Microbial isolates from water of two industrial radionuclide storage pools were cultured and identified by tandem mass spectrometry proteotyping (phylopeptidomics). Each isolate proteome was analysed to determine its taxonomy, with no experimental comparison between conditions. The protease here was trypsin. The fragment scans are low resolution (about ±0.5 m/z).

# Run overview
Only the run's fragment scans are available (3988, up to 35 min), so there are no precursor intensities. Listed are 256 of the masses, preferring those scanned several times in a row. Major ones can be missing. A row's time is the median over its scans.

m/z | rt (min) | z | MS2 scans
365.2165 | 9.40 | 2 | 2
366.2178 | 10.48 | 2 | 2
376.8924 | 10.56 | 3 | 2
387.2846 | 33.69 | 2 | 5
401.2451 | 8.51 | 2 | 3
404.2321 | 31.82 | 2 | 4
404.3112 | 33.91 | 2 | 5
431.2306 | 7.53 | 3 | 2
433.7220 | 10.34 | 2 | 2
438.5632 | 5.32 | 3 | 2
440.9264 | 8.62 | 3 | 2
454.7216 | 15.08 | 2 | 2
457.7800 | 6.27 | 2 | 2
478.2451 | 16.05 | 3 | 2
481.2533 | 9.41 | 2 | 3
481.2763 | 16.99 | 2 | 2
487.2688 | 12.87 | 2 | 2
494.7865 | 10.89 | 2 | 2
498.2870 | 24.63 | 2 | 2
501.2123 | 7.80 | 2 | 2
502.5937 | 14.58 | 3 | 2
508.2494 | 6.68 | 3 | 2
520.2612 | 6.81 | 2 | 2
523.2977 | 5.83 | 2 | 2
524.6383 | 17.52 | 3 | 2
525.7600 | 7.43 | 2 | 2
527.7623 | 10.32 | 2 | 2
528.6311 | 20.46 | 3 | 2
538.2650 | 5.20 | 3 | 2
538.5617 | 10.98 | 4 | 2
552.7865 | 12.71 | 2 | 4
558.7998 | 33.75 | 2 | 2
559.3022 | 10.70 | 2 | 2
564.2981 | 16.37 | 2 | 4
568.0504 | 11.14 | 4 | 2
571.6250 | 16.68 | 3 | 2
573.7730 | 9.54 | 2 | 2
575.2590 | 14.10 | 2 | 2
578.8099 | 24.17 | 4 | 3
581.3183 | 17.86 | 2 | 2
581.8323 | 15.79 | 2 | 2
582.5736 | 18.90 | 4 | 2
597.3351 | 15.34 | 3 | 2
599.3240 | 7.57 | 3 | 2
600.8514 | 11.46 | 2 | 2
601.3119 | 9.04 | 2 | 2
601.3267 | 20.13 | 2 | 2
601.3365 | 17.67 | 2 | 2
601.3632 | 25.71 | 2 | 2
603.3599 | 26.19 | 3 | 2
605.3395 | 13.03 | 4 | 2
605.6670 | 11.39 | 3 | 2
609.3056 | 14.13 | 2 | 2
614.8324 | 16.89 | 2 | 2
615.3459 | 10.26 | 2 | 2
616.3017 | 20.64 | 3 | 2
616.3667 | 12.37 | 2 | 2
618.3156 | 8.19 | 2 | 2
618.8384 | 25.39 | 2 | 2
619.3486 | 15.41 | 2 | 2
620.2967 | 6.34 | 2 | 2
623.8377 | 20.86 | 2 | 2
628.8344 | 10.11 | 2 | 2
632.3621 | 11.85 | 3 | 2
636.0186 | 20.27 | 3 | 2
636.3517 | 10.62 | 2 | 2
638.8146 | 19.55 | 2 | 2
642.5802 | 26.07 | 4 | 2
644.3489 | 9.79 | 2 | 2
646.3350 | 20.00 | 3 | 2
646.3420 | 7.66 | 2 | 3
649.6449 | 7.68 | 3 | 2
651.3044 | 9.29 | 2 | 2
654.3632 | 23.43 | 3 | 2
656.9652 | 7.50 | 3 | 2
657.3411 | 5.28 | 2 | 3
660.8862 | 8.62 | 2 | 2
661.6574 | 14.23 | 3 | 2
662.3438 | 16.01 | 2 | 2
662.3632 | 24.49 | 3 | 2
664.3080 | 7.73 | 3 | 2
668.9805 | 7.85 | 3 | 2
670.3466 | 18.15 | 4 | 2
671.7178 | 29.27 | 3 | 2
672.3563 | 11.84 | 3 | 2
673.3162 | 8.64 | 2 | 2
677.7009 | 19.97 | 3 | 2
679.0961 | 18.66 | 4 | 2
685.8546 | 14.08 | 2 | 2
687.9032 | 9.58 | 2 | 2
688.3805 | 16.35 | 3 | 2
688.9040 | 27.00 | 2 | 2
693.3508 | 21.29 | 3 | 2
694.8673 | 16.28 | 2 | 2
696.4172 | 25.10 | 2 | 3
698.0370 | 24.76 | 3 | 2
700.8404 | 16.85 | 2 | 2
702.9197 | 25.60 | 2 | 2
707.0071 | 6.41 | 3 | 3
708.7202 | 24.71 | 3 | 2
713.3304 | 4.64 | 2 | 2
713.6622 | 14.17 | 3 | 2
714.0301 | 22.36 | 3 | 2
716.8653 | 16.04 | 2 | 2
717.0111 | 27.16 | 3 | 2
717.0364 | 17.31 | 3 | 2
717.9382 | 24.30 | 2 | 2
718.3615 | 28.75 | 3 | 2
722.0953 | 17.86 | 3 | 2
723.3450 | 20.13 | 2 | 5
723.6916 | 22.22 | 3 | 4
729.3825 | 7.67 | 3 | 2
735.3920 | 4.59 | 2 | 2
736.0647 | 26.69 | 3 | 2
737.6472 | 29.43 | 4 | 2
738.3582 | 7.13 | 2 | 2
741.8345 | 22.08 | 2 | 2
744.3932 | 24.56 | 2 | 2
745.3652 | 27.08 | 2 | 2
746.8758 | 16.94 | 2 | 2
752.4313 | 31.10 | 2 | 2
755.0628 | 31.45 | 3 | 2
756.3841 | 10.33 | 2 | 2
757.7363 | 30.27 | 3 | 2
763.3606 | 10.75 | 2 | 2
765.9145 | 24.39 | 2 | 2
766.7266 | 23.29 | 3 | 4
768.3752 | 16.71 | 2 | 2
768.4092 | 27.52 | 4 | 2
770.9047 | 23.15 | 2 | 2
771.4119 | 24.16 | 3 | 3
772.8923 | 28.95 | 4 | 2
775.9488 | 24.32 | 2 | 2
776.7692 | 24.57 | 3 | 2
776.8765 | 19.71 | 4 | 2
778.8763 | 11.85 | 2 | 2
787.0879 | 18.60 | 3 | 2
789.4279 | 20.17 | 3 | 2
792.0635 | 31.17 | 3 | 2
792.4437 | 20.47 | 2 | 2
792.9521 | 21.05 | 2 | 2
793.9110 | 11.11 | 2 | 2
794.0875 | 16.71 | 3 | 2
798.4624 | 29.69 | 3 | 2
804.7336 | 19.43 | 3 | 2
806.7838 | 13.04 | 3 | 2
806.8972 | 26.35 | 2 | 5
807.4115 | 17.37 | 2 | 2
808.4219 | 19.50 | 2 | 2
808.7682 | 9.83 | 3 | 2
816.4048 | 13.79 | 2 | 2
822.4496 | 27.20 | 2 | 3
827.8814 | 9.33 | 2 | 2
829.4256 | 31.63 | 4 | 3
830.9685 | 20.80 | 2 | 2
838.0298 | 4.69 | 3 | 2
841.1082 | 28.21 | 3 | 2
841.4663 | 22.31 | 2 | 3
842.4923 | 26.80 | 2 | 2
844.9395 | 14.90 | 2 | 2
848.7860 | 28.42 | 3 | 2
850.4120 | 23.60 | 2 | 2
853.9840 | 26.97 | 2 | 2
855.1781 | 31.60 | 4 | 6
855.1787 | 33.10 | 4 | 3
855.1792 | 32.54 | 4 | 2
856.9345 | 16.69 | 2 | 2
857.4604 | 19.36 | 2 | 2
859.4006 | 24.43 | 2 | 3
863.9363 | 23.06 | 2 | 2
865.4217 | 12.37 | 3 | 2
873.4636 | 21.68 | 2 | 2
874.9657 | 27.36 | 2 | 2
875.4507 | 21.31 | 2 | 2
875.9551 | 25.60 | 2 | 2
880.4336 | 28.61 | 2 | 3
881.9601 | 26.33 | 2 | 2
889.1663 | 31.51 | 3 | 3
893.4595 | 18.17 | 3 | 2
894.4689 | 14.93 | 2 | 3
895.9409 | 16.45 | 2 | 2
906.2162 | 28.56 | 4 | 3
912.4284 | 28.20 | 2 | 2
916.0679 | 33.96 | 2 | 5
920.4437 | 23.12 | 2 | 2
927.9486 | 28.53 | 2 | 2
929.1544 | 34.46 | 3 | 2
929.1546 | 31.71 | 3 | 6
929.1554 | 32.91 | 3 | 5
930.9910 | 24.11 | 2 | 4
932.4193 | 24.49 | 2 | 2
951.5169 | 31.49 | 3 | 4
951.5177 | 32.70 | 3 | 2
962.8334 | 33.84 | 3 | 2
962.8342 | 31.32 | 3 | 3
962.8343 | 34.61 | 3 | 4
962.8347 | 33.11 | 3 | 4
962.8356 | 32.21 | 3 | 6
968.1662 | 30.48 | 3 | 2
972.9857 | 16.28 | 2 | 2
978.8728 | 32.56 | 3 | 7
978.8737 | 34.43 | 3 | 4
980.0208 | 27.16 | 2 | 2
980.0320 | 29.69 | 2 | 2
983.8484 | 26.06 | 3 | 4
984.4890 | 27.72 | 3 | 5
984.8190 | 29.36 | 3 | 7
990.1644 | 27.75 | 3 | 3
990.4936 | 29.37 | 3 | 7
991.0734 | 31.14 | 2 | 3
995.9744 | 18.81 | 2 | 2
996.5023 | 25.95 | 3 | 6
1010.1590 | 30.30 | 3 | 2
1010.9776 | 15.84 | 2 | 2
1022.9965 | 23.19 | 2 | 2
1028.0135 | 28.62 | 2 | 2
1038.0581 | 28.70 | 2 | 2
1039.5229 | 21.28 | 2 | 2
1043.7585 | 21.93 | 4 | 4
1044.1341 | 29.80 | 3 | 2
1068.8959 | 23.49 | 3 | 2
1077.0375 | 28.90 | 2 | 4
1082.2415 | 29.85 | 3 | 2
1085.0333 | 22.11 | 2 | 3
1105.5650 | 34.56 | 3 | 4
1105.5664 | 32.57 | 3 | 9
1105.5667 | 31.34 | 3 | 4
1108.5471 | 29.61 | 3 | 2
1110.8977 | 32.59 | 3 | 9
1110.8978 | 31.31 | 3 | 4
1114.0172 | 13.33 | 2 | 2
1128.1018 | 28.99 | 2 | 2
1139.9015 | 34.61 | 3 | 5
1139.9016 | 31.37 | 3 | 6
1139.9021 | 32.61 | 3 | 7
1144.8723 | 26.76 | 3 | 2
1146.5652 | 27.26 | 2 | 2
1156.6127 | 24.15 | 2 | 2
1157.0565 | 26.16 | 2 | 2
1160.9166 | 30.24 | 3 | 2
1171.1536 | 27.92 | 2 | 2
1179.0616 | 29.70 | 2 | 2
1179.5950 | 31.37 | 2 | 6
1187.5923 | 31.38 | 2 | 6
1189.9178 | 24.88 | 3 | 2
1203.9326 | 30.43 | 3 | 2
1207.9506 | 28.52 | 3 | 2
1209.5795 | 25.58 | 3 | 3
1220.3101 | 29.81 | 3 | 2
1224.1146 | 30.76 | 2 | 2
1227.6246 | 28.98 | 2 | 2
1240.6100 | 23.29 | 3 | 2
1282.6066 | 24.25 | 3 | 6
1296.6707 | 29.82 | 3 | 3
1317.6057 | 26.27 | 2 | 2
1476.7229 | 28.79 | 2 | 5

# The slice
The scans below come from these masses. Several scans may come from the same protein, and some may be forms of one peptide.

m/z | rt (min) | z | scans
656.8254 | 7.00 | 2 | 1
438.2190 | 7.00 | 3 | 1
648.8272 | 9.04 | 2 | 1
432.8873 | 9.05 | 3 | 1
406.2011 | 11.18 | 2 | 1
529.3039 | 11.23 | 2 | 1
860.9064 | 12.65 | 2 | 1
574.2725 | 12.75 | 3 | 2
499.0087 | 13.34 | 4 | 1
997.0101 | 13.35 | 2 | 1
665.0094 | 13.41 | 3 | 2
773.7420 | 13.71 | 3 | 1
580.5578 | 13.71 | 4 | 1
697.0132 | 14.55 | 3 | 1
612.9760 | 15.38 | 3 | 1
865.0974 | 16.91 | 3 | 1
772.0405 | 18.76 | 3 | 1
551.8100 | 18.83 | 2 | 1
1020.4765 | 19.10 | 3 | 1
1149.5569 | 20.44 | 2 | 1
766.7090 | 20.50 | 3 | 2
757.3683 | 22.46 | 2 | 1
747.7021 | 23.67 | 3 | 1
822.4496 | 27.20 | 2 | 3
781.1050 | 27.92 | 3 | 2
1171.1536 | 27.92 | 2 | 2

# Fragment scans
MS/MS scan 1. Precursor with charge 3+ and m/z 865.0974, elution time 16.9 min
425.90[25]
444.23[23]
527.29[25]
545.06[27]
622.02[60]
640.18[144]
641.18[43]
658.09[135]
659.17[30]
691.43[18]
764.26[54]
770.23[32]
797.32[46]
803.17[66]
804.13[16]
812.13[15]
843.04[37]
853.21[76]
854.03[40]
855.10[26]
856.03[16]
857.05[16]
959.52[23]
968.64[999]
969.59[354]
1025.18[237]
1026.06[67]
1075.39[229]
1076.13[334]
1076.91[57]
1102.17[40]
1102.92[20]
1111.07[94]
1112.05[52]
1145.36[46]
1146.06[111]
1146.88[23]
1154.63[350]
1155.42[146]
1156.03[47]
Peak assignments: 968.64 is y20++ | 1025.18 is y21++ +L | 1075.39 is y22++ +T | 1111.07 is y23++ +A | 1154.63 is y24++ +S | 444.23 is b5 | 545.06 is b6 +T | 527.29 is b6-H2O | 1146.06 is y24-NH3++ or y24-H2O++
Match: DAVSATLPEQTVTGTNGFKADAASGGK (prob. 0.90)
Source protein: TonB-dependent receptor BfrD (bfrD, A0ABM9IQM6, Ralstonia pickettii)

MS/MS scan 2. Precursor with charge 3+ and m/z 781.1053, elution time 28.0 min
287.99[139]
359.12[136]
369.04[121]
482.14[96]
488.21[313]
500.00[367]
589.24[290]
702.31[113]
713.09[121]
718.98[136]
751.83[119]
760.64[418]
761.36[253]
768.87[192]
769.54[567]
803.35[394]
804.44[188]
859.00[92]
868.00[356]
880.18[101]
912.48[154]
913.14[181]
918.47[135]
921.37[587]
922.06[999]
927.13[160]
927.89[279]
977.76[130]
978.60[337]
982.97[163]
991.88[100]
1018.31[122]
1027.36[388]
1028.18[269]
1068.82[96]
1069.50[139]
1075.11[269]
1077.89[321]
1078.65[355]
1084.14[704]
Peak assignments: 359.12 is y3 +ALR | 488.21 is y4 +E | 589.24 is y5 +T | 702.31 is y6 +L | 803.35 is y7 +T | 921.37 is y18++ | 1077.89 is y21++ +TVI | 500.00 is b5 | 927.89 is b19++ | 991.88 is b20++ +E | 1084.14 is b22++ +AL | 912.48 is y18-H2O++ | 369.04 is b4-H2O | 482.14 is b5-H2O | 868.00 is b18-H2O++ | 918.47 is b19-H2O++ | 982.97 is b20-H2O++ | 1075.11 is b22-H2O++ | 287.99 is b3 or y2 | 1027.36 is y20++ or b21++ | 804.44 is y7 iso1
Match: SVTVIPAEVLQGTGSVTLTEALR (prob. 0.90)
Source protein: TonB-dependent receptor BfrD (bfrD, A0ABM9IQM6, Ralstonia pickettii)

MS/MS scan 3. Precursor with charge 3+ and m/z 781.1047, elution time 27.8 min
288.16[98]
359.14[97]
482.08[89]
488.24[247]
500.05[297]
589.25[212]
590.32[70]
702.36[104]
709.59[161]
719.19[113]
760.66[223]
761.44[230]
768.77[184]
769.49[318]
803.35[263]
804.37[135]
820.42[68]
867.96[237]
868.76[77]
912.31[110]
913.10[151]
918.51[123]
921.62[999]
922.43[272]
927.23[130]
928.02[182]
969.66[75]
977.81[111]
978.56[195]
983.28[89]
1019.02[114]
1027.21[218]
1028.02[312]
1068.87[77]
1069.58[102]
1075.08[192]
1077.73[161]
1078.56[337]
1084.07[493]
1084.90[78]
Same precursor as scan 2 and at about the same time. The peaks in common include scan 2's b5, b22++, y3, y4, y5, y6, y7 and y18++.
Peak assignments: 359.14 is y3 +ALR | 488.24 is y4 +E | 589.25 is y5 +T | 702.36 is y6 +L | 803.35 is y7 +T | 921.62 is y18++ | 977.81 is y19++ +I | 1078.56 is y21++ +TV | 500.05 is b5 | 820.42 is b17++ | 1084.07 is b22++ | 1068.87 is y21-H2O++ | 867.96 is b18-H2O++ | 918.51 is b19-H2O++ | 1075.08 is b22-H2O++ | 288.16 is y2 or b3 | 769.49 is b16++ or a8 | 1028.02 is y20++ or b21++ | 590.32 is y5 iso1 | 804.37 is y7 iso1
Match: SVTVIPAEVLQGTGSVTLTEALR (prob. 0.90)
Source protein: TonB-dependent receptor BfrD (bfrD, A0ABM9IQM6, Ralstonia pickettii)

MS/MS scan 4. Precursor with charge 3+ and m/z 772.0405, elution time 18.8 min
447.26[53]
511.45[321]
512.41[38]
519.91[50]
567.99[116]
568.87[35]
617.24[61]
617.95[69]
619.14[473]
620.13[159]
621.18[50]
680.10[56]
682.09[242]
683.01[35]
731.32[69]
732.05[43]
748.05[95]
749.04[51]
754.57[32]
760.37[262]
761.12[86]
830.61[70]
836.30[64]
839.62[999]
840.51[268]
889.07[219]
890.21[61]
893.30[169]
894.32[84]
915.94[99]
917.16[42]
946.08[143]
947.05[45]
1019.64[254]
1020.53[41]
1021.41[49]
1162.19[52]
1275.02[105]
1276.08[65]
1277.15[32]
Peak assignments: 893.30 is y9 | 447.26 is y9++ | 1021.41 is y10 +K | 511.45 is y10++ | 567.99 is y11++ +I | 617.24 is y12++ +V | 682.09 is y13++ +E | 839.62 is y16++ +ESV | 889.07 is y17++ +V | 946.08 is y18++ +N | 1019.64 is y19++ +F | 830.61 is y16-H2O++ | 619.14 is b5-H2O | 620.13 is b5-H2O iso1 | 894.32 is y9 iso1
Match: EM(ox)FNVESVEVIKGPSGAYEGR (prob. 0.99)
Source protein: TonB-dependent receptor BfrD (bfrD, A0ABM9IQM6, Ralstonia pickettii)

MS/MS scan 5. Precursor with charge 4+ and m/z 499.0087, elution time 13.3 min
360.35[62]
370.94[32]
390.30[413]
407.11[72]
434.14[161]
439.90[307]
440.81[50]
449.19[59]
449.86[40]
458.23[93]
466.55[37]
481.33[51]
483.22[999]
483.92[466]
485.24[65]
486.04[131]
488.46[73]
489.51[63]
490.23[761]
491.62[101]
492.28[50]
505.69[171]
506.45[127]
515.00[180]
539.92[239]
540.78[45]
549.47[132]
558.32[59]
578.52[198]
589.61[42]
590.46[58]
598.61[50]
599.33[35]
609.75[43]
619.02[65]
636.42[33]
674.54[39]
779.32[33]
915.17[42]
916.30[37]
Peak assignments: 779.32 is y7 | 390.30 is y7++ | 439.90 is y8++ +V | 483.22 is y9++ +S | 539.92 is y10++ +L | 619.02 is y12++ +GT | 458.23 is b8++ | 515.00 is b9++ +L | 558.32 is b10++ +S | 636.42 is b12++ +VG | 578.52 is y16-H2O+++ | 505.69 is b9-H2O++ | 549.47 is b10-H2O++
Match: LEHFTEGTLSVGNAAYKR (prob. 0.99)
Source protein: TonB-dependent receptor BfrD (bfrD, A0ABM9IQM6, Ralstonia pickettii)

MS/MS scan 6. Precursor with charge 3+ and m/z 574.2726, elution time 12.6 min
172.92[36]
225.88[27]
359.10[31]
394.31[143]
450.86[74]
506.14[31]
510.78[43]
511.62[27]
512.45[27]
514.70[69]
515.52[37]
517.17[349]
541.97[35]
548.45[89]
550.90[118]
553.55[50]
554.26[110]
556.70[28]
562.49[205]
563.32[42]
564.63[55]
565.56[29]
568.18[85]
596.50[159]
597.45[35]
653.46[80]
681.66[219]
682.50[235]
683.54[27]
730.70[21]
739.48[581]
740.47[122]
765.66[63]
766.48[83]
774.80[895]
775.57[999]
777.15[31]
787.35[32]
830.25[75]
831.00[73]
Peak assignments: 787.35 is y7 | 394.31 is y7++ | 450.86 is y8++ +I | 514.70 is y9++ +Q | 596.50 is y10++ +Y | 653.46 is y11++ +N | 681.66 is y12++ +G | 739.48 is y13++ +D | 774.80 is y14++ +A | 517.17 is y14+++ | 550.90 is y15+++ +T | 172.92 is b2 +AT | 359.10 is b4 +AD | 568.18 is precursor-H2O+++
Match: ATADGNYQIGEHAAFR (prob. 0.99)
Source protein: TonB-dependent receptor BfrD (bfrD, A0ABM9IQM6, Ralstonia pickettii)

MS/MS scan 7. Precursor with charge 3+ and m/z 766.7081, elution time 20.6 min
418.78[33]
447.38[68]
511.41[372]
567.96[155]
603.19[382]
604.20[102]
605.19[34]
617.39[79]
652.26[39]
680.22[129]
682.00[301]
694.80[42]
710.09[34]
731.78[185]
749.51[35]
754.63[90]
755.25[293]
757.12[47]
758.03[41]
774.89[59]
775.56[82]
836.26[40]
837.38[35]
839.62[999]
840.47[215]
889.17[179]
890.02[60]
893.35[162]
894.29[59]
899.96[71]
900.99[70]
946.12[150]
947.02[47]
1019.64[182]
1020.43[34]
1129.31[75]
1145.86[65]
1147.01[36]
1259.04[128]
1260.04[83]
Compared with scan 4, the neutral mass is about 16.00 Da lighter. The peaks in common include that scan's y10++, y11++, y12++, y13++, y16++, y17++, y18++ and y19++.
Peak assignments: 652.26 is y6 | 836.26 is y8 +PS | 418.78 is y8++ | 893.35 is y9 +G | 447.38 is y9++ | 511.41 is y10++ +K | 567.96 is y11++ +I | 617.39 is y12++ +V | 682.00 is y13++ +E | 774.89 is y15++ +SV | 839.62 is y16++ +E | 889.17 is y17++ +V | 946.12 is y18++ +N | 1019.64 is y19++ +F | 680.22 is y19+++ | 603.19 is b5-H2O | 731.78 is b13++ or y14++ | 604.20 is b5-H2O iso1 | 894.29 is y9 iso1
Match: EMFNVESVEVIKGPSGAYEGR (prob. 0.99)
Source protein: TonB-dependent receptor BfrD (bfrD, A0ABM9IQM6, Ralstonia pickettii)

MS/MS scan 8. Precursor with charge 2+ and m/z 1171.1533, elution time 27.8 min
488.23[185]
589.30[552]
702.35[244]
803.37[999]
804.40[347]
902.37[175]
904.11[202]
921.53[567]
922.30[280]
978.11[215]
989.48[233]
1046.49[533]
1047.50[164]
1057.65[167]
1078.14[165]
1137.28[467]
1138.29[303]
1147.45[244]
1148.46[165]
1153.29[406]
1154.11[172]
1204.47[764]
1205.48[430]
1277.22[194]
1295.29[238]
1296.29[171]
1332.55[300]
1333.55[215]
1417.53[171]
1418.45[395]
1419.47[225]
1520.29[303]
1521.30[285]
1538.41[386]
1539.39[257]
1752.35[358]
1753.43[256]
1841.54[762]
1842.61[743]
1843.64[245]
Same neutral mass as scan 3, in a different charge state and at about the same time. Recurring here: scan 3's y4, y5, y6, y7, y18++, y19++ and y21++.
Peak assignments: 488.23 is y4 | 589.30 is y5 +T | 702.35 is y6 +L | 803.37 is y7 +T | 902.37 is y8 +V | 989.48 is y9 +S | 1046.49 is y10 +G | 1147.45 is y11 +T | 1204.47 is y12 +G | 1332.55 is y13 +Q | 1841.54 is y18 | 921.53 is y18++ | 978.11 is y19++ +I | 1078.14 is y21++ +TV | 1137.28 is b11 | 804.40 is y7 iso1 | 1047.50 is y10 iso1 | 1138.29 is b11 iso1 | 1148.46 is y11 iso1 | 1205.48 is y12 iso1 | 1333.55 is y13 iso1 | 1842.61 is y18 iso1
Match: SVTVIPAEVLQGTGSVTLTEALR (prob. 0.99)
Source protein: TonB-dependent receptor BfrD (bfrD, A0ABM9IQM6, Ralstonia pickettii)

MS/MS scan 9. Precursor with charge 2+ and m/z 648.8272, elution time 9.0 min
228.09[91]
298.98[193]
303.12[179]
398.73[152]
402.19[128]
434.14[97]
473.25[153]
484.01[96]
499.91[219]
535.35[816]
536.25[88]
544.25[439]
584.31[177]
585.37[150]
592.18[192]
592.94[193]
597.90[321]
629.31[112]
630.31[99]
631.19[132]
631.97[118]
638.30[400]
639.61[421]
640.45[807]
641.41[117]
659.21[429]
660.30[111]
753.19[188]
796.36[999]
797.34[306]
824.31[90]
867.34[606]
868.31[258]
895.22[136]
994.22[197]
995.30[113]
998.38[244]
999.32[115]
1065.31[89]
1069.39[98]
Peak assignments: 303.12 is y3 +AGR | 402.19 is y4 +V | 473.25 is y5 +A | 544.25 is y6 +A | 659.21 is y7 +D | 796.36 is y8 +H | 398.73 is y8++ | 867.34 is y9 +A | 434.14 is y9++ | 998.38 is y10 +M | 499.91 is y10++ | 1069.39 is y11 +A | 535.35 is y11++ | 592.18 is y12++ +N | 228.09 is b2 +LN | 298.98 is b3 +A | 638.30 is b6 +MAH | 753.19 is b7 +D | 824.31 is b8 +A | 895.22 is b9 +A | 1065.31 is b11 +VA | 639.61 is precursor-H2O++ | 660.30 is y7 iso1 | 797.34 is y8 iso1 | 868.31 is y9 iso1 | 999.32 is y10 iso1
Match: LNAMAHDAAVAGR (prob. 0.99)
Source protein: TonB-dependent receptor BfrD (bfrD, A0ABM9IQM6, Ralstonia pickettii)

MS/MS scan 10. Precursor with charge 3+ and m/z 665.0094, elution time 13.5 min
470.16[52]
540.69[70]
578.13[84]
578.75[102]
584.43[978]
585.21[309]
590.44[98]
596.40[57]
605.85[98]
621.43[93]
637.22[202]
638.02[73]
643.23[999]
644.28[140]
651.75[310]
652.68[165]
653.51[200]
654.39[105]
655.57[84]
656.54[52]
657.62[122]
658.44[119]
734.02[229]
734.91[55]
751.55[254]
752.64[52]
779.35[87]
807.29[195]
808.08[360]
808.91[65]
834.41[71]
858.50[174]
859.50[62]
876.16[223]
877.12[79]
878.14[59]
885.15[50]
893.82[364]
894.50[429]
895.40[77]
Peak assignments: 779.35 is y7 | 734.02 is y14++ | 807.29 is y15++ +F | 876.16 is y16++ +H | 584.43 is y16+++ | 590.44 is y11++ or y5-H2O
Match: LEHFTEGTLSVGNAAYKR (prob. 0.90)
Source protein: TonB-dependent receptor BfrD (bfrD, A0ABM9IQM6, Ralstonia pickettii)

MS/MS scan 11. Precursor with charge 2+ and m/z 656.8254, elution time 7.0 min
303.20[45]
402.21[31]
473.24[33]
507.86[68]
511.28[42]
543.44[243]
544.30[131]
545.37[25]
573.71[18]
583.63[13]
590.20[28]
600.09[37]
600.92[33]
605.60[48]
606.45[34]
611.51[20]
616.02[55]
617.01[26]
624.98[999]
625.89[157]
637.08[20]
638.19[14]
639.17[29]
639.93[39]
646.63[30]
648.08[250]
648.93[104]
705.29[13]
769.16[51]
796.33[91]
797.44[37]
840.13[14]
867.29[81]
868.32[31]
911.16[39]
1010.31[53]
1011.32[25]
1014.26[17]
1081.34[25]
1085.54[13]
Relative to scan 9, this peptide measures about 16.00 Da heavier. Shared peaks include scan 9's y3, y4, y5, y8 and y9. Moved by the same mass, divided by the ion's charge: scan 9's b7 to 769.16, b9 to 911.16, b11 to 1081.34, y10++ to 507.86, y11++ to 543.44.
Peak assignments: 303.20 is y3 +AGR | 402.21 is y4 +V | 473.24 is y5 +A | 796.33 is y8 +HDA | 867.29 is y9 +A | 507.86 is y10++ +M(ox) | 543.44 is y11++ +A | 769.16 is b7 | 911.16 is b9 +AA | 1010.31 is b10 +V | 1081.34 is b11 +A | 648.08 is precursor-H2O++ | 797.44 is y8 iso1 | 868.32 is y9 iso1 | 1011.32 is b10 iso1
Match: LNAM(ox)AHDAAVAGR (prob. 0.99)
Source protein: TonB-dependent receptor BfrD (bfrD, A0ABM9IQM6, Ralstonia pickettii)

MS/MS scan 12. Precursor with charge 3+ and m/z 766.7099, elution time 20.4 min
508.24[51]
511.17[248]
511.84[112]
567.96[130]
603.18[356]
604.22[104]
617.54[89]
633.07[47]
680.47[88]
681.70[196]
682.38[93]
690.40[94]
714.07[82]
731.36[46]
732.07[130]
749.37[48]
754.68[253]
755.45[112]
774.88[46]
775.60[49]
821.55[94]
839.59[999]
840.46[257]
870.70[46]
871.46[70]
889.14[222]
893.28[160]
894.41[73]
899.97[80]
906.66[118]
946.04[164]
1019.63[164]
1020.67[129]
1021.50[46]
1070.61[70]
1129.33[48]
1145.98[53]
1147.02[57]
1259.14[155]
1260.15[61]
The same precursor as scan 7 and at about the same time. Recurring here: that scan's y11++, y12++, y13++, y15++, y16++, y17++, y18++ and y19++.
Peak assignments: 893.28 is y9 | 567.96 is y11++ +IK | 617.54 is y12++ +V | 681.70 is y13++ +E | 731.36 is y14++ +V | 774.88 is y15++ +S | 839.59 is y16++ +E | 889.14 is y17++ +V | 946.04 is y18++ +N | 1019.63 is y19++ +F | 603.18 is b5-H2O | 511.17 is y10++ or y15-H2O+++ | 604.22 is b5-H2O iso1 | 894.41 is y9 iso1
Match: EMFNVESVEVIKGPSGAYEGR (prob. 0.99)
Source protein: TonB-dependent receptor BfrD (bfrD, A0ABM9IQM6, Ralstonia pickettii)

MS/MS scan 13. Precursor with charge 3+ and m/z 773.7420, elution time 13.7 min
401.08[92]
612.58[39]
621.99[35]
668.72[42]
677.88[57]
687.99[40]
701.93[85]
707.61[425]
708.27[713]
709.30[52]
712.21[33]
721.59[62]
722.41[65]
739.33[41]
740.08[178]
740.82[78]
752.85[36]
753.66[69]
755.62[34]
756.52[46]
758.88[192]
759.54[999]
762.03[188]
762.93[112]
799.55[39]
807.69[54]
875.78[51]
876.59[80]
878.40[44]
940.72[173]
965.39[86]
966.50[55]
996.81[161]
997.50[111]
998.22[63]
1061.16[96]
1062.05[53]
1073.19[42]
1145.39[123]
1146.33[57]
Against scan 5, this peptide measures about 326.20 Da heavier. Moved by the same mass, divided by the ion's charge: scan 5's b9++ to 677.88 (b12++ here), b10++ to 721.59 (b13++ here), b12++ to 799.55 (b15++ here).
Peak assignments: 722.41 is y6 | 878.40 is y8 +VG | 965.39 is y9 +S | 807.69 is y15++ | 940.72 is y17++ +EH | 996.81 is y18++ +L | 1061.16 is y19++ +K | 707.61 is y19+++ | 740.08 is y20+++ +P | 677.88 is b12++ | 721.59 is b13++ +S | 799.55 is b15++ +VG | 1073.19 is b20++ | 701.93 is y19-H2O+++ | 762.03 is b14-H2O++ | 966.50 is y9 iso1
Match: TPKLEHFTEGTLSVGNAAYKR (prob. 0.90)
Source protein: TonB-dependent receptor BfrD (bfrD, A0ABM9IQM6, Ralstonia pickettii)

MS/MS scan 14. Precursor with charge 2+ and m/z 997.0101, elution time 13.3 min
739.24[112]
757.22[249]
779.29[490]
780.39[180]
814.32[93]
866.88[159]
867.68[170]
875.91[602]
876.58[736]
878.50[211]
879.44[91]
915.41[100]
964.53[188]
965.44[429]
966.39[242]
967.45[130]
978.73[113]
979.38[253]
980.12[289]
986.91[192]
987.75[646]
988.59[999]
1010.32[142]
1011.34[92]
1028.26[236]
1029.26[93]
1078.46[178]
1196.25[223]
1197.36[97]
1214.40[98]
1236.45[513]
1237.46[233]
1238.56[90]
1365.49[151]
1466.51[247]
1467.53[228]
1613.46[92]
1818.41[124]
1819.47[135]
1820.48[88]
Peak assignments: 779.29 is y7 | 878.50 is y8 +V | 965.44 is y9 +S | 1078.46 is y10 +L | 1236.45 is y12 +GT | 1365.49 is y13 +E | 1466.51 is y14 +T | 1613.46 is y15 +F | 875.91 is y16++ +H | 757.22 is b6 | 814.32 is b7 +G | 915.41 is b8 +T | 1028.26 is b9 +L | 1214.40 is b11 +SV | 739.24 is b6-H2O | 1010.32 is b9-H2O | 987.75 is precursor-H2O++ | 780.39 is y7 iso1 | 879.44 is y8 iso1 | 966.39 is y9 iso1 | 1011.34 is b9-H2O iso1 | 1029.26 is b9 iso1 | 1237.46 is y12 iso1 | 1467.53 is y14 iso1
Match: LEHFTEGTLSVGNAAYKR (prob. 0.99)
Source protein: TonB-dependent receptor BfrD (bfrD, A0ABM9IQM6, Ralstonia pickettii)

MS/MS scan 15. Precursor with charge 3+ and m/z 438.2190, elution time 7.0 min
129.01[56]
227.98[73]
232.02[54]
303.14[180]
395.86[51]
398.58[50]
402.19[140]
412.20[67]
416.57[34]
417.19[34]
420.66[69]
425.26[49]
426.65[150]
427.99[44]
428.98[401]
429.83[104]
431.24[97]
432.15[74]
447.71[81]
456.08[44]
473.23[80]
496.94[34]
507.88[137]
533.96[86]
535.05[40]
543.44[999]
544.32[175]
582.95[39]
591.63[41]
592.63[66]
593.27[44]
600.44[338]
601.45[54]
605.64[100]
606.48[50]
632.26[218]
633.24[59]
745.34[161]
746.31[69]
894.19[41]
Same neutral mass as scan 11, in a different charge state and at about the same time. Shared peaks include that scan's y3, y4, y5, y10++ and y11++.
Peak assignments: 232.02 is y2 +GR | 303.14 is y3 +A | 402.19 is y4 +V | 473.23 is y5 +A | 398.58 is y8++ +HDA | 507.88 is y10++ +M(ox)A | 543.44 is y11++ +A | 600.44 is y12++ +N | 227.98 is b2 +LN | 420.66 is b8++ | 425.26 is y9-H2O++
Match: LNAM(ox)AHDAAVAGR (prob. 0.99)
Source protein: TonB-dependent receptor BfrD (bfrD, A0ABM9IQM6, Ralstonia pickettii)

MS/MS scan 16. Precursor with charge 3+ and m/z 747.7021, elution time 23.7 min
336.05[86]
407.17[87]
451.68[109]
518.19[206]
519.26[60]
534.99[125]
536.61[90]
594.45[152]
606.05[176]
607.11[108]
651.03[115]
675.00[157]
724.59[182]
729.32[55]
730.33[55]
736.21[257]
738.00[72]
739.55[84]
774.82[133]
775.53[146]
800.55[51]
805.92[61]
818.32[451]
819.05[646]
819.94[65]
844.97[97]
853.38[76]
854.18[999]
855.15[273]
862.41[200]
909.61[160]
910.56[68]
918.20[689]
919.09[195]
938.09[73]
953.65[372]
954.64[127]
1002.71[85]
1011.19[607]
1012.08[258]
Peak assignments: 518.19 is y5 | 451.68 is y8++ +RDI | 536.61 is y10++ +GL | 594.45 is y11++ +D | 651.03 is y12++ +L | 724.59 is y13++ +F | 774.82 is y14++ +T | 818.32 is y15++ +S | 854.18 is y16++ +A | 918.20 is y17++ +Q | 953.65 is y18++ +A | 1011.19 is y19++ +D | 336.05 is b3 +GYD | 407.17 is b4 +A | 534.99 is b5 +Q | 606.05 is b6 +A | 805.92 is b15++ | 862.41 is b16++ +I | 729.32 is y7-NH3 | 844.97 is y16-H2O++ | 675.00 is b7-H2O | 853.38 is b16-H2O++ | 519.26 is y5 iso1
Match: GYDAQASTFLDGLRDIGAQSR (prob. 0.99)
Source protein: TonB-dependent receptor BfrD (bfrD, A0ABM9IQM6, Ralstonia pickettii)

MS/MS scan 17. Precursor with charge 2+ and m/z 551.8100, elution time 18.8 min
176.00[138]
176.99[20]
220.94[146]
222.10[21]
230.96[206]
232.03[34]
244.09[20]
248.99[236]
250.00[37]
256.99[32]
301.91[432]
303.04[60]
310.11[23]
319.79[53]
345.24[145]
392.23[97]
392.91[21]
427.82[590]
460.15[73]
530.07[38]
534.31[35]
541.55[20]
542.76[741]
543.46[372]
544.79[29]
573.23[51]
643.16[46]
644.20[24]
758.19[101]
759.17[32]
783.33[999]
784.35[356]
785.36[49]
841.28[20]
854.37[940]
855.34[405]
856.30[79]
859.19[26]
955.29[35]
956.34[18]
Peak assignments: 244.09 is y2 +PK | 345.24 is y3 +T | 460.15 is y4 +D | 573.23 is y5 +L | 783.33 is y7 +PL | 392.23 is y7++ | 854.37 is y8 +A | 427.82 is y8++ | 955.29 is y9 +T | 248.99 is b2 +FT | 530.07 is b5 +APL | 643.16 is b6 +L | 758.19 is b7 +D | 859.19 is b8 +T | 230.96 is b2-H2O | 301.91 is b3-H2O | 841.28 is b8-H2O | 220.94 is a2 | 542.76 is precursor-H2O++ | 644.20 is b6 iso1 | 759.17 is b7 iso1 | 784.35 is y7 iso1 | 855.34 is y8 iso1
Match: FTAPLLDTPK (prob. 0.99)
Source protein: TonB-dependent receptor BfrD (bfrD, A0ABM9IQM6, Ralstonia pickettii)

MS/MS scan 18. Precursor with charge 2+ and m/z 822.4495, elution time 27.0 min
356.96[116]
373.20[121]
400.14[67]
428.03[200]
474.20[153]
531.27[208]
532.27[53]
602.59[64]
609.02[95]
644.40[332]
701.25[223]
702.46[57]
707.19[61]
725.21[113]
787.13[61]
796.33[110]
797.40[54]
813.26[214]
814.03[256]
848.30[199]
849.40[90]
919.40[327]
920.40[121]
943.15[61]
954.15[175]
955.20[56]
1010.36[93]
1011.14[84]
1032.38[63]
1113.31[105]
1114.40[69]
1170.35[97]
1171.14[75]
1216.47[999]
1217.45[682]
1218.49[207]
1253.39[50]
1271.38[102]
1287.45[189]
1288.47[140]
Peak assignments: 373.20 is y3 +PTR | 474.20 is y4 +T | 531.27 is y5 +G | 701.25 is y7 +GL | 848.30 is y8 +F | 919.40 is y9 +A | 1032.38 is y10 +I | 1216.47 is y12 +PS | 609.02 is y12++ | 1287.45 is y13 +A | 356.96 is b3 +WGI | 428.03 is b4 +A | 725.21 is b7 +PSI | 796.33 is b8 +A | 943.15 is b9 +F | 1113.31 is b11 +GL | 1170.35 is b12 +G | 1271.38 is b13 +T | 707.19 is b7-H2O | 1253.39 is b13-H2O | 400.14 is a4 | 644.40 is y6 or y13++ | 813.26 is precursor-H2O++ | 532.27 is y5 iso1 | 797.40 is b8 iso1 | 849.40 is y8 iso1 | 920.40 is y9 iso1 | 1114.40 is b11 iso1 | 1217.45 is y12 iso1 | 1288.47 is y13 iso1
Match: WGIAPSIAFGLGTPTR (prob. 0.99)
Source protein: TonB-dependent receptor BfrD (bfrD, A0ABM9IQM6, Ralstonia pickettii)

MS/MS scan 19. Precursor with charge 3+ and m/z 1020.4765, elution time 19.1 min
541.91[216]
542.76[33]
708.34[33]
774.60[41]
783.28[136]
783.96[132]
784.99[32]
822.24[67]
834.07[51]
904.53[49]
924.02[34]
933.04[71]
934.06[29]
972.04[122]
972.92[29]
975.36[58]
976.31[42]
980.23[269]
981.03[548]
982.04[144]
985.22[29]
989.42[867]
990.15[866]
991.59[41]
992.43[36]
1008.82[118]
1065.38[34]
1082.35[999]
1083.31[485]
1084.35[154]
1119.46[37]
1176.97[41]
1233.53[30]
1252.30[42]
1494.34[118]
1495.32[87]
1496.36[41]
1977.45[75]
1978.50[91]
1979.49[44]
Peak assignments: 822.24 is y7 | 985.22 is y8 +Y | 1082.35 is y9 +P | 541.91 is y9++ | 1252.30 is y11 +GI | 783.28 is y14++ +PDT | 834.07 is y15++ +T | 991.59 is y18++ +SND | 904.53 is b16++ | 933.04 is b17++ +G | 1977.45 is b18 +I | 989.42 is b18++ | 1119.46 is b20++ +PY | 1233.53 is b22++ +NN | 980.23 is b18-H2O++ | 981.03 is b18-NH3++ | 1494.34 is b13 or y26++ | 1083.31 is y9 iso1 | 1978.50 is b18 iso1
Match: ATLSYYHLQSNDTPDTGIPYNNGTFNR (prob. 0.90)
Source protein: TonB-dependent receptor BfrD (bfrD, A0ABM9IQM6, Ralstonia pickettii)

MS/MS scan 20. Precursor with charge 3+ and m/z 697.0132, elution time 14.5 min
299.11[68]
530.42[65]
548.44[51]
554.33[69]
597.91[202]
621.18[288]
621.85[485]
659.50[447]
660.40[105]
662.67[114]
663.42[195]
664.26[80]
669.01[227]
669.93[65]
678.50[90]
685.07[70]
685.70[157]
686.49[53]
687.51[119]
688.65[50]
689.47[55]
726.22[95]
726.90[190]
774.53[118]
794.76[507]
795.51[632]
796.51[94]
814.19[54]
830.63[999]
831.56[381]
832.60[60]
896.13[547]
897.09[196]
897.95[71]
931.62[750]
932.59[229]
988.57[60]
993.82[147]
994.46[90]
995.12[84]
Against scan 9, the neutral mass is about 792.38 Da heavier. Shifted by that mass, divided by the ion's charge: scan 9's y8++ to 794.76 (y15++ here), y9++ to 830.63 (y16++ here), y10++ to 896.13 (y17++ here), y11++ to 931.62 (y18++ here), y12++ to 988.57 (y19++ here).
Peak assignments: 548.44 is y10++ | 669.01 is y13++ +AAV | 726.22 is y14++ +D | 794.76 is y15++ +H | 530.42 is y15+++ | 830.63 is y16++ +A | 896.13 is y17++ +M | 931.62 is y18++ +A | 988.57 is y19++ +N | 659.50 is y19+++ | 994.46 is b10 | 678.50 is y6-H2O | 597.91 is y11++ or y17+++
Match: LNAMAHDAAVAGRDVTSFSR (prob. 0.90)
Source protein: TonB-dependent receptor BfrD (bfrD, A0ABM9IQM6, Ralstonia pickettii)

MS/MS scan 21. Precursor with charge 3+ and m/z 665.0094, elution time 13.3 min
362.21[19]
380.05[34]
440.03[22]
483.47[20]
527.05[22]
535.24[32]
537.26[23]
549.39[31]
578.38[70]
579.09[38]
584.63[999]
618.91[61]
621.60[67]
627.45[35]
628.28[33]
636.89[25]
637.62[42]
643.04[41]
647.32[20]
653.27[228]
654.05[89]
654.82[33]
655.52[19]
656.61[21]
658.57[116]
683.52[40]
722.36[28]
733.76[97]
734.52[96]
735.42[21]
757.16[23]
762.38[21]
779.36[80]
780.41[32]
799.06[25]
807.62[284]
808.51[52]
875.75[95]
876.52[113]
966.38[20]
The same precursor as scan 10 and at about the same time. Recurring here: that scan's y7, y14++, y15++, y16++ and y16+++.
Peak assignments: 537.26 is y4 | 722.36 is y6 +NA | 779.36 is y7 +G | 618.91 is y12++ | 683.52 is y13++ +E | 733.76 is y14++ +T | 807.62 is y15++ +F | 875.75 is y16++ +H | 584.63 is y16+++ | 380.05 is b3 +LEH | 757.16 is b6 +FTE | 762.38 is y7-NH3 | 780.41 is y7 iso1
Match: LEHFTEGTLSVGNAAYKR (prob. 0.99)
Source protein: TonB-dependent receptor BfrD (bfrD, A0ABM9IQM6, Ralstonia pickettii)

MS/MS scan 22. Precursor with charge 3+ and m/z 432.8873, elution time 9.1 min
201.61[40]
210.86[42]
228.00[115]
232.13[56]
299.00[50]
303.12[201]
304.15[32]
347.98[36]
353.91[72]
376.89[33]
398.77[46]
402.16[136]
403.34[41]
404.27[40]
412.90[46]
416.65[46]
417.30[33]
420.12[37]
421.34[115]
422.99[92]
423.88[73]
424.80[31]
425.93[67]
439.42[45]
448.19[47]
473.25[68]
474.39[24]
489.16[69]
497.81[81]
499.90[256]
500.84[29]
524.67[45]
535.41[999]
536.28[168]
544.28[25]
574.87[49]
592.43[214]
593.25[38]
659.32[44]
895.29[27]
The same neutral mass as scan 9, in a different charge state and at about the same time. Shared peaks include scan 9's y4, y5, y6, y7, y8++, y10++, y11++ and y12++.
Peak assignments: 232.13 is y2 +GR | 303.12 is y3 +A | 402.16 is y4 +V | 201.61 is y4++ | 473.25 is y5 +A | 544.28 is y6 +A | 659.32 is y7 +D | 398.77 is y8++ +H | 499.90 is y10++ +MA | 535.41 is y11++ +A | 592.43 is y12++ +N | 228.00 is b2 +LN | 895.29 is b9 | 448.19 is b9++ | 497.81 is b10++ +V | 403.34 is y4 iso1 | 474.39 is y5 iso1
Match: LNAMAHDAAVAGR (prob. 0.99)
Source protein: TonB-dependent receptor BfrD (bfrD, A0ABM9IQM6, Ralstonia pickettii)

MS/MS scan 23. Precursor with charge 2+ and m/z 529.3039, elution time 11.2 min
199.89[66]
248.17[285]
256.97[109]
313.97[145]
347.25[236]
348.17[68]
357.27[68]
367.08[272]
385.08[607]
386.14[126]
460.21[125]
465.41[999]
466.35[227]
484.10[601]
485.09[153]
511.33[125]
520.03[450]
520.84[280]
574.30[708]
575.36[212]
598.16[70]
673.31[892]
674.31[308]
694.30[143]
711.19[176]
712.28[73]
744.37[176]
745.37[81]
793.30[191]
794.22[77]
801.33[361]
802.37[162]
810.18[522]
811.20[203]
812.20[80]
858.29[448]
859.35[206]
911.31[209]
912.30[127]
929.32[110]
Peak assignments: 248.17 is y2 +TK | 460.21 is y4 +IV | 574.30 is y5 +N | 673.31 is y6 +V | 744.37 is y7 +A | 801.33 is y8 +G | 858.29 is y9 +G | 929.32 is y10 +A | 465.41 is y10++ | 199.89 is b3 +GAA | 256.97 is b4 +G | 313.97 is b5 +G | 385.08 is b6 +A | 484.10 is b7 +V | 598.16 is b8 +N | 711.19 is b9 +I | 810.18 is b10 +V | 911.31 is b11 +T | 367.08 is b6-H2O | 694.30 is b9-NH3 | 793.30 is b10-NH3 | 520.03 is precursor-H2O++ | 386.14 is b6 iso1 | 485.09 is b7 iso1 | 575.36 is y5 iso1 | 674.31 is y6 iso1 | 712.28 is b9 iso1 | 745.37 is y7 iso1 | 794.22 is b10-NH3 iso1 | 802.37 is y8 iso1 | 811.20 is b10 iso1 | 859.35 is y9 iso1 | 912.30 is b11 iso1
Match: GAAGGAVNIVTK (prob. 0.99)
Source protein: TonB-dependent receptor BfrD (bfrD, A0ABM9IQM6, Ralstonia pickettii)

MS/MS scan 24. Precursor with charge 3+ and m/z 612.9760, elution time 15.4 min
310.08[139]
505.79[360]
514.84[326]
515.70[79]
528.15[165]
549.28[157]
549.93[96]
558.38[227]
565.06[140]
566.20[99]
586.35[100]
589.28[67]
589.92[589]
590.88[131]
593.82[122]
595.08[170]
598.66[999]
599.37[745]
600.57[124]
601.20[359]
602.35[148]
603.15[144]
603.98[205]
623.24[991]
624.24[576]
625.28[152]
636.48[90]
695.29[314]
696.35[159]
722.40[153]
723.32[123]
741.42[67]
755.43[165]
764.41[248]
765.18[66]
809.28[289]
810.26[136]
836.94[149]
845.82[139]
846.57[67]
Compared with scan 14, this peptide measures about 156.10 Da lighter. Shifted by that mass: that scan's y7 to 623.24 (y6 here), y8 to 722.40 (y7 here), y9 to 809.28 (y8 here).
Peak assignments: 310.08 is y2 +YK | 623.24 is y6 | 722.40 is y7 +V | 809.28 is y8 +S | 514.84 is b9++ | 558.38 is b10++ +S | 636.48 is b12++ +VG | 764.41 is b15++ +NAA | 845.82 is b16++ +Y | 505.79 is b9-H2O++ | 755.43 is b15-H2O++ | 836.94 is b16-H2O++ | 549.28 is b10-H2O++ or y5-NH3 | 810.26 is y8 iso1
Match: LEHFTEGTLSVGNAAYK (prob. 0.90)
Source protein: TonB-dependent receptor BfrD (bfrD, A0ABM9IQM6, Ralstonia pickettii)

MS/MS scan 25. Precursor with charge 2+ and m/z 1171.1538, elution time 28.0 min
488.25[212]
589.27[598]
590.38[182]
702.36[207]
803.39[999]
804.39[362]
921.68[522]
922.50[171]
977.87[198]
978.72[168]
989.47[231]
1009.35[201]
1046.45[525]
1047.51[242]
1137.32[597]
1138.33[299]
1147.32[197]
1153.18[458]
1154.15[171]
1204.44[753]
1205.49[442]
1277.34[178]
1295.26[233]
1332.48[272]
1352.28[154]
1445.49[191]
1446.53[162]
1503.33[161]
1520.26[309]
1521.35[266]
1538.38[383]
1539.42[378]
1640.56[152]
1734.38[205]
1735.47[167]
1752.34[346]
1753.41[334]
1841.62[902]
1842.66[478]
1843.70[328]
Same neutral mass as scan 3, at another charge and at about the same time. Recurring here: that scan's y4, y5, y6, y7, y18++ and y19++.
Peak assignments: 488.25 is y4 | 589.27 is y5 +T | 702.36 is y6 +L | 803.39 is y7 +T | 989.47 is y9 +SV | 1046.45 is y10 +G | 1147.32 is y11 +T | 1204.44 is y12 +G | 1332.48 is y13 +Q | 1445.49 is y14 +L | 1841.62 is y18 | 921.68 is y18++ | 977.87 is y19++ +I | 1009.35 is b10 | 1137.32 is b11 +Q | 590.38 is y5 iso1 | 804.39 is y7 iso1 | 1047.51 is y10 iso1 | 1138.33 is b11 iso1 | 1205.49 is y12 iso1 | 1446.53 is y14 iso1 | 1842.66 is y18 iso1
Match: SVTVIPAEVLQGTGSVTLTEALR (prob. 0.99)
Source protein: TonB-dependent receptor BfrD (bfrD, A0ABM9IQM6, Ralstonia pickettii)

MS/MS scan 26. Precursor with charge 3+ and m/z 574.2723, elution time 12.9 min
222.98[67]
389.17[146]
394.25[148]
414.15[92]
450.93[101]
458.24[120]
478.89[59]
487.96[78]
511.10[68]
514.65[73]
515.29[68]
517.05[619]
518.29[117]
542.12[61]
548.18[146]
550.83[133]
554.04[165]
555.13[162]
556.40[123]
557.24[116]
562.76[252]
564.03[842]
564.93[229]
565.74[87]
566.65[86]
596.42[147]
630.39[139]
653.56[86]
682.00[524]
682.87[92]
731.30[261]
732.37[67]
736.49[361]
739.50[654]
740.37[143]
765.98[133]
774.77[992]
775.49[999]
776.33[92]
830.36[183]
Same precursor as scan 6 and at about the same time. Shared peaks include scan 6's y9++, y10++, y11++, y12++, y13++, y14++, y14+++ and y15+++.
Peak assignments: 394.25 is y7++ | 450.93 is y8++ +I | 514.65 is y9++ +Q | 596.42 is y10++ +Y | 653.56 is y11++ +N | 682.00 is y12++ +G | 739.50 is y13++ +D | 774.77 is y14++ +A | 517.05 is y14+++ | 550.83 is y15+++ +T
Match: ATADGNYQIGEHAAFR (prob. 0.99)
Source protein: TonB-dependent receptor BfrD (bfrD, A0ABM9IQM6, Ralstonia pickettii)

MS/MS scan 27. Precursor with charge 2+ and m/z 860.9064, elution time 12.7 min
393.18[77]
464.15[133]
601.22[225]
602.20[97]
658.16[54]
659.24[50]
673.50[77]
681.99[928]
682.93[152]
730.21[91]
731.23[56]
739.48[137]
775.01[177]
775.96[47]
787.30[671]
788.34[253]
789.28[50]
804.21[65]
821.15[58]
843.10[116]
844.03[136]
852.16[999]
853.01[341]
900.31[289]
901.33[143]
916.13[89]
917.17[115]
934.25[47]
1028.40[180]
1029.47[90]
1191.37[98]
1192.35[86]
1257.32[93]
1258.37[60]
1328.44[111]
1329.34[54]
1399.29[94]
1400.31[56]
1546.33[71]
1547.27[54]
Same neutral mass as scan 6, at another charge and at about the same time. Recurring here: scan 6's y7, y12++, y13++ and y14++.
Peak assignments: 393.18 is y3 +AFR | 464.15 is y4 +A | 601.22 is y5 +H | 730.21 is y6 +E | 787.30 is y7 +G | 900.31 is y8 +I | 1028.40 is y9 +Q | 1191.37 is y10 +Y | 681.99 is y12++ +GN | 739.48 is y13++ +D | 775.01 is y14++ +A | 821.15 is b8 | 934.25 is b9 +I | 1257.32 is b12 +GEH | 1328.44 is b13 +A | 804.21 is b8-NH3 | 916.13 is b9-H2O | 917.17 is b9-NH3 | 852.16 is precursor-H2O++ | 602.20 is y5 iso1 | 731.23 is y6 iso1 | 788.34 is y7 iso1 | 901.33 is y8 iso1 | 1029.47 is y9 iso1 | 1192.35 is y10 iso1 | 1258.37 is b12 iso1 | 1329.34 is b13 iso1
Match: ATADGNYQIGEHAAFR (prob. 0.99)
Source protein: TonB-dependent receptor BfrD (bfrD, A0ABM9IQM6, Ralstonia pickettii)

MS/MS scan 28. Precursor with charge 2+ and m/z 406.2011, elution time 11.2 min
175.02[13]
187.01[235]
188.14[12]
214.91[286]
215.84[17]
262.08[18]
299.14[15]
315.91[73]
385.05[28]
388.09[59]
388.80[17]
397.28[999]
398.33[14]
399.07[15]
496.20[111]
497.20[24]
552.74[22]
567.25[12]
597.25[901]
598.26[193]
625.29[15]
Peak assignments: 175.02 is y1 +R | 262.08 is y2 +S | 496.20 is y4 +SF | 597.25 is y5 +T | 214.91 is b2 +DV | 315.91 is b3 +T | 385.05 is b4-H2O | 187.01 is a2 | 397.28 is precursor-H2O++ | 497.20 is y4 iso1 | 598.26 is y5 iso1
Match: DVTSFSR (prob. 0.95)
Source protein: TonB-dependent receptor BfrD (bfrD, A0ABM9IQM6, Ralstonia pickettii)

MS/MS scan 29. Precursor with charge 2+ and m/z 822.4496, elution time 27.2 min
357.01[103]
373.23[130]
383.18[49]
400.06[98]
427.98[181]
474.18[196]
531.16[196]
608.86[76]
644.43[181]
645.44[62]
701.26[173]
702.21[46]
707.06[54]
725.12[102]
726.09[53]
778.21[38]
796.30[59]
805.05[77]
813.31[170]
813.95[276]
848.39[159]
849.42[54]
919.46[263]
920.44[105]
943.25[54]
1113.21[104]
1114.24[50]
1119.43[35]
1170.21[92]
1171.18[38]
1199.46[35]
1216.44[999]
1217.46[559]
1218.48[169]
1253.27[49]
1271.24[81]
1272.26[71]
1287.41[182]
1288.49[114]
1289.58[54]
Same precursor as scan 18 and at about the same time. Recurring here: that scan's y4, y5, y7, y8, y9, y12, y12++ and y13.
Peak assignments: 373.23 is y3 +PTR | 474.18 is y4 +T | 531.16 is y5 +G | 701.26 is y7 +GL | 848.39 is y8 +F | 919.46 is y9 +A | 1119.43 is y11 +SI | 1216.44 is y12 +P | 608.86 is y12++ | 1287.41 is y13 +A | 357.01 is b3 +WGI | 427.98 is b4 +A | 725.12 is b7 +PSI | 796.30 is b8 +A | 943.25 is b9 +F | 1113.21 is b11 +GL | 1170.21 is b12 +G | 1199.46 is y12-NH3 | 707.06 is b7-H2O | 778.21 is b8-H2O | 400.06 is a4 | 644.43 is y13++ or y6 | 813.31 is precursor-H2O++ | 702.21 is y7 iso1 | 726.09 is b7 iso1 | 849.42 is y8 iso1 | 920.44 is y9 iso1 | 1114.24 is b11 iso1 | 1171.18 is b12 iso1 | 1217.46 is y12 iso1 | 1288.49 is y13 iso1
Match: WGIAPSIAFGLGTPTR (prob. 0.99)
Source protein: TonB-dependent receptor BfrD (bfrD, A0ABM9IQM6, Ralstonia pickettii)

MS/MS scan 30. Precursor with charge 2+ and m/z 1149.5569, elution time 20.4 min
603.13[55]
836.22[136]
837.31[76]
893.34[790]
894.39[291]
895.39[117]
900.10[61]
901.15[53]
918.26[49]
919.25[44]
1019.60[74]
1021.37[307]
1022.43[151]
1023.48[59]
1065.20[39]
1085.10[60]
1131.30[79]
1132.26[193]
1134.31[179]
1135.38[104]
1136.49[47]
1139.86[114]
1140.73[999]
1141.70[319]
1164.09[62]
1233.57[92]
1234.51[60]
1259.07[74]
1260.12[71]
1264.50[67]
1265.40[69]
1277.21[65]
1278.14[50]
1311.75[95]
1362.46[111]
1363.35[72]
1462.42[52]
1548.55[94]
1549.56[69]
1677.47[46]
The same neutral mass as scan 7, in a different charge state and at about the same time. Shared peaks include scan 7's y8, y9 and y19++.
Peak assignments: 836.22 is y8 | 893.34 is y9 +G | 1021.37 is y10 +K | 1134.31 is y11 +I | 1233.57 is y12 +V | 1362.46 is y13 +E | 1548.55 is y15 +SV | 1019.60 is y19++ | 1085.10 is y20++ +M | 1065.20 is b9 | 1462.42 is b13 | 603.13 is b5-H2O | 918.26 is b8-H2O | 1140.73 is precursor-H2O++ | 894.39 is y9 iso1 | 1022.43 is y10 iso1 | 1135.38 is y11 iso1 | 1234.51 is y12 iso1 | 1363.35 is y13 iso1 | 1549.56 is y15 iso1
Match: EMFNVESVEVIKGPSGAYEGR (prob. 0.99)
Source protein: TonB-dependent receptor BfrD (bfrD, A0ABM9IQM6, Ralstonia pickettii)

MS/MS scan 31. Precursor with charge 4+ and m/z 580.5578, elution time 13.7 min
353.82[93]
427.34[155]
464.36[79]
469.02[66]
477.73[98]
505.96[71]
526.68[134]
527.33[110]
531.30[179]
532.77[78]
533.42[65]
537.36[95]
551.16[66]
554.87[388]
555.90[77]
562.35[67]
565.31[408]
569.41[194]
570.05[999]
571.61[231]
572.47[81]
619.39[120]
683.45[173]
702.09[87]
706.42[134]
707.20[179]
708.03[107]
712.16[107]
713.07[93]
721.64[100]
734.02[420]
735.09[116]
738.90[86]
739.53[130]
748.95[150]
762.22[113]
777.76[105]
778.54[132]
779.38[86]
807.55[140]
Relative to scan 21, this peptide measures about 326.20 Da heavier. The peaks in common include that scan's y4, y13++, y14++ and y15++. Shifted by that mass: scan 21's b3 to 706.42 (b6 here).
Peak assignments: 537.36 is y4 | 683.45 is y13++ | 734.02 is y14++ +T | 807.55 is y15++ +F | 569.41 is b5 | 706.42 is b6 +H | 353.82 is b6++ | 427.34 is b7++ +F | 477.73 is b8++ +T | 721.64 is b13++
Match: TPKLEHFTEGTLSVGNAAYKR (prob. 0.99)
Source protein: TonB-dependent receptor BfrD (bfrD, A0ABM9IQM6, Ralstonia pickettii)

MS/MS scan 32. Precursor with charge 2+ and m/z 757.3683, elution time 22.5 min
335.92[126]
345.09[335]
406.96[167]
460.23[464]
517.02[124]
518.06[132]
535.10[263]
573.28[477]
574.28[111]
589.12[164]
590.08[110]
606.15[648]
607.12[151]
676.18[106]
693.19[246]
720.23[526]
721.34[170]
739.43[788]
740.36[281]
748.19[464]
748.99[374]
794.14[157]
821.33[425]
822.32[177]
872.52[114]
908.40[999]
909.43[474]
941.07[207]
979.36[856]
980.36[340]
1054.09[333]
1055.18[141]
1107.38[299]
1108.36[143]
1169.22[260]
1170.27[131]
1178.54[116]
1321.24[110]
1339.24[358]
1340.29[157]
Relative to scan 16, the neutral mass is about 727.36 Da lighter. Shared peaks include that scan's b3, b4, b5 and b6.
Peak assignments: 345.09 is y3 +GLR | 460.23 is y4 +D | 573.28 is y5 +L | 720.23 is y6 +F | 821.33 is y7 +T | 908.40 is y8 +S | 979.36 is y9 +A | 1107.38 is y10 +Q | 1178.54 is y11 +A | 335.92 is b3 +GYD | 406.96 is b4 +A | 535.10 is b5 +Q | 606.15 is b6 +A | 693.19 is b7 +S | 794.14 is b8 +T | 941.07 is b9 +F | 1169.22 is b11 +LD | 1339.24 is b13 +GL | 517.02 is b5-H2O | 518.06 is b5-NH3 | 589.12 is b6-NH3 | 676.18 is b7-NH3 | 748.19 is precursor-H2O++ | 574.28 is y5 iso1 | 607.12 is b6 iso1 | 721.34 is y6 iso1 | 822.32 is y7 iso1 | 909.43 is y8 iso1 | 980.36 is y9 iso1 | 1108.36 is y10 iso1 | 1170.27 is b11 iso1 | 1340.29 is b13 iso1
Match: GYDAQASTFLDGLR (prob. 0.99)
Source protein: TonB-dependent receptor BfrD (bfrD, A0ABM9IQM6, Ralstonia pickettii)

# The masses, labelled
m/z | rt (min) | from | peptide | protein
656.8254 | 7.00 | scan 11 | LNAM(ox)AHDAAVAGR | bfrD
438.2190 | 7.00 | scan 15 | LNAM(ox)AHDAAVAGR | bfrD
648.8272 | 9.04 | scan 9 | LNAMAHDAAVAGR | bfrD
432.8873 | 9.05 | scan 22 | LNAMAHDAAVAGR | bfrD
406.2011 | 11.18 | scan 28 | DVTSFSR | bfrD
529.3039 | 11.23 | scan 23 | GAAGGAVNIVTK | bfrD
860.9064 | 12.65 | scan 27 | ATADGNYQIGEHAAFR | bfrD
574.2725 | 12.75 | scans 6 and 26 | ATADGNYQIGEHAAFR | bfrD
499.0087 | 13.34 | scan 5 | LEHFTEGTLSVGNAAYKR | bfrD
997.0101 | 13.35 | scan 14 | LEHFTEGTLSVGNAAYKR | bfrD
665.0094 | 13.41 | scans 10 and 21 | LEHFTEGTLSVGNAAYKR | bfrD
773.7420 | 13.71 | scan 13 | TPKLEHFTEGTLSVGNAAYKR | bfrD
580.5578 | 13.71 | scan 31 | TPKLEHFTEGTLSVGNAAYKR | bfrD
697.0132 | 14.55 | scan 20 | LNAMAHDAAVAGRDVTSFSR | bfrD
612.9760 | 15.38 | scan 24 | LEHFTEGTLSVGNAAYK | bfrD
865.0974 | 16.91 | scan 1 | DAVSATLPEQTVTGTNGFKADAASGGK | bfrD
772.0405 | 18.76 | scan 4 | EM(ox)FNVESVEVIKGPSGAYEGR | bfrD
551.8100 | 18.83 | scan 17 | FTAPLLDTPK | bfrD
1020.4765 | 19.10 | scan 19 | ATLSYYHLQSNDTPDTGIPYNNGTFNR | bfrD
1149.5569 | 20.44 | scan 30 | EMFNVESVEVIKGPSGAYEGR | bfrD
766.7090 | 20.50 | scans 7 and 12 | EMFNVESVEVIKGPSGAYEGR | bfrD
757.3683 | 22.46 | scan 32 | GYDAQASTFLDGLR | bfrD
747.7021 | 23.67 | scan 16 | GYDAQASTFLDGLRDIGAQSR | bfrD
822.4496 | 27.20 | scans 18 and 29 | WGIAPSIAFGLGTPTR | bfrD
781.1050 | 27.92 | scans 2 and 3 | SVTVIPAEVLQGTGSVTLTEALR | bfrD
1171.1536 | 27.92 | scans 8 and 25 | SVTVIPAEVLQGTGSVTLTEALR | bfrD

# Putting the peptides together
- Scans 1, 2, 3, 4, 5, 6, 7, 8, 9, 10, 11, 12, 13, 14, 15, 16, 17, 18, 19, 20, 21, 22, 23, 24, 25, 26, 27, 28, 29, 30, 31 and 32: 16 peptides of TonB-dependent receptor BfrD (bfrD, A0ABM9IQM6, Ralstonia pickettii). These scans cover residues 39-98 and 122-275 of its 759 residues.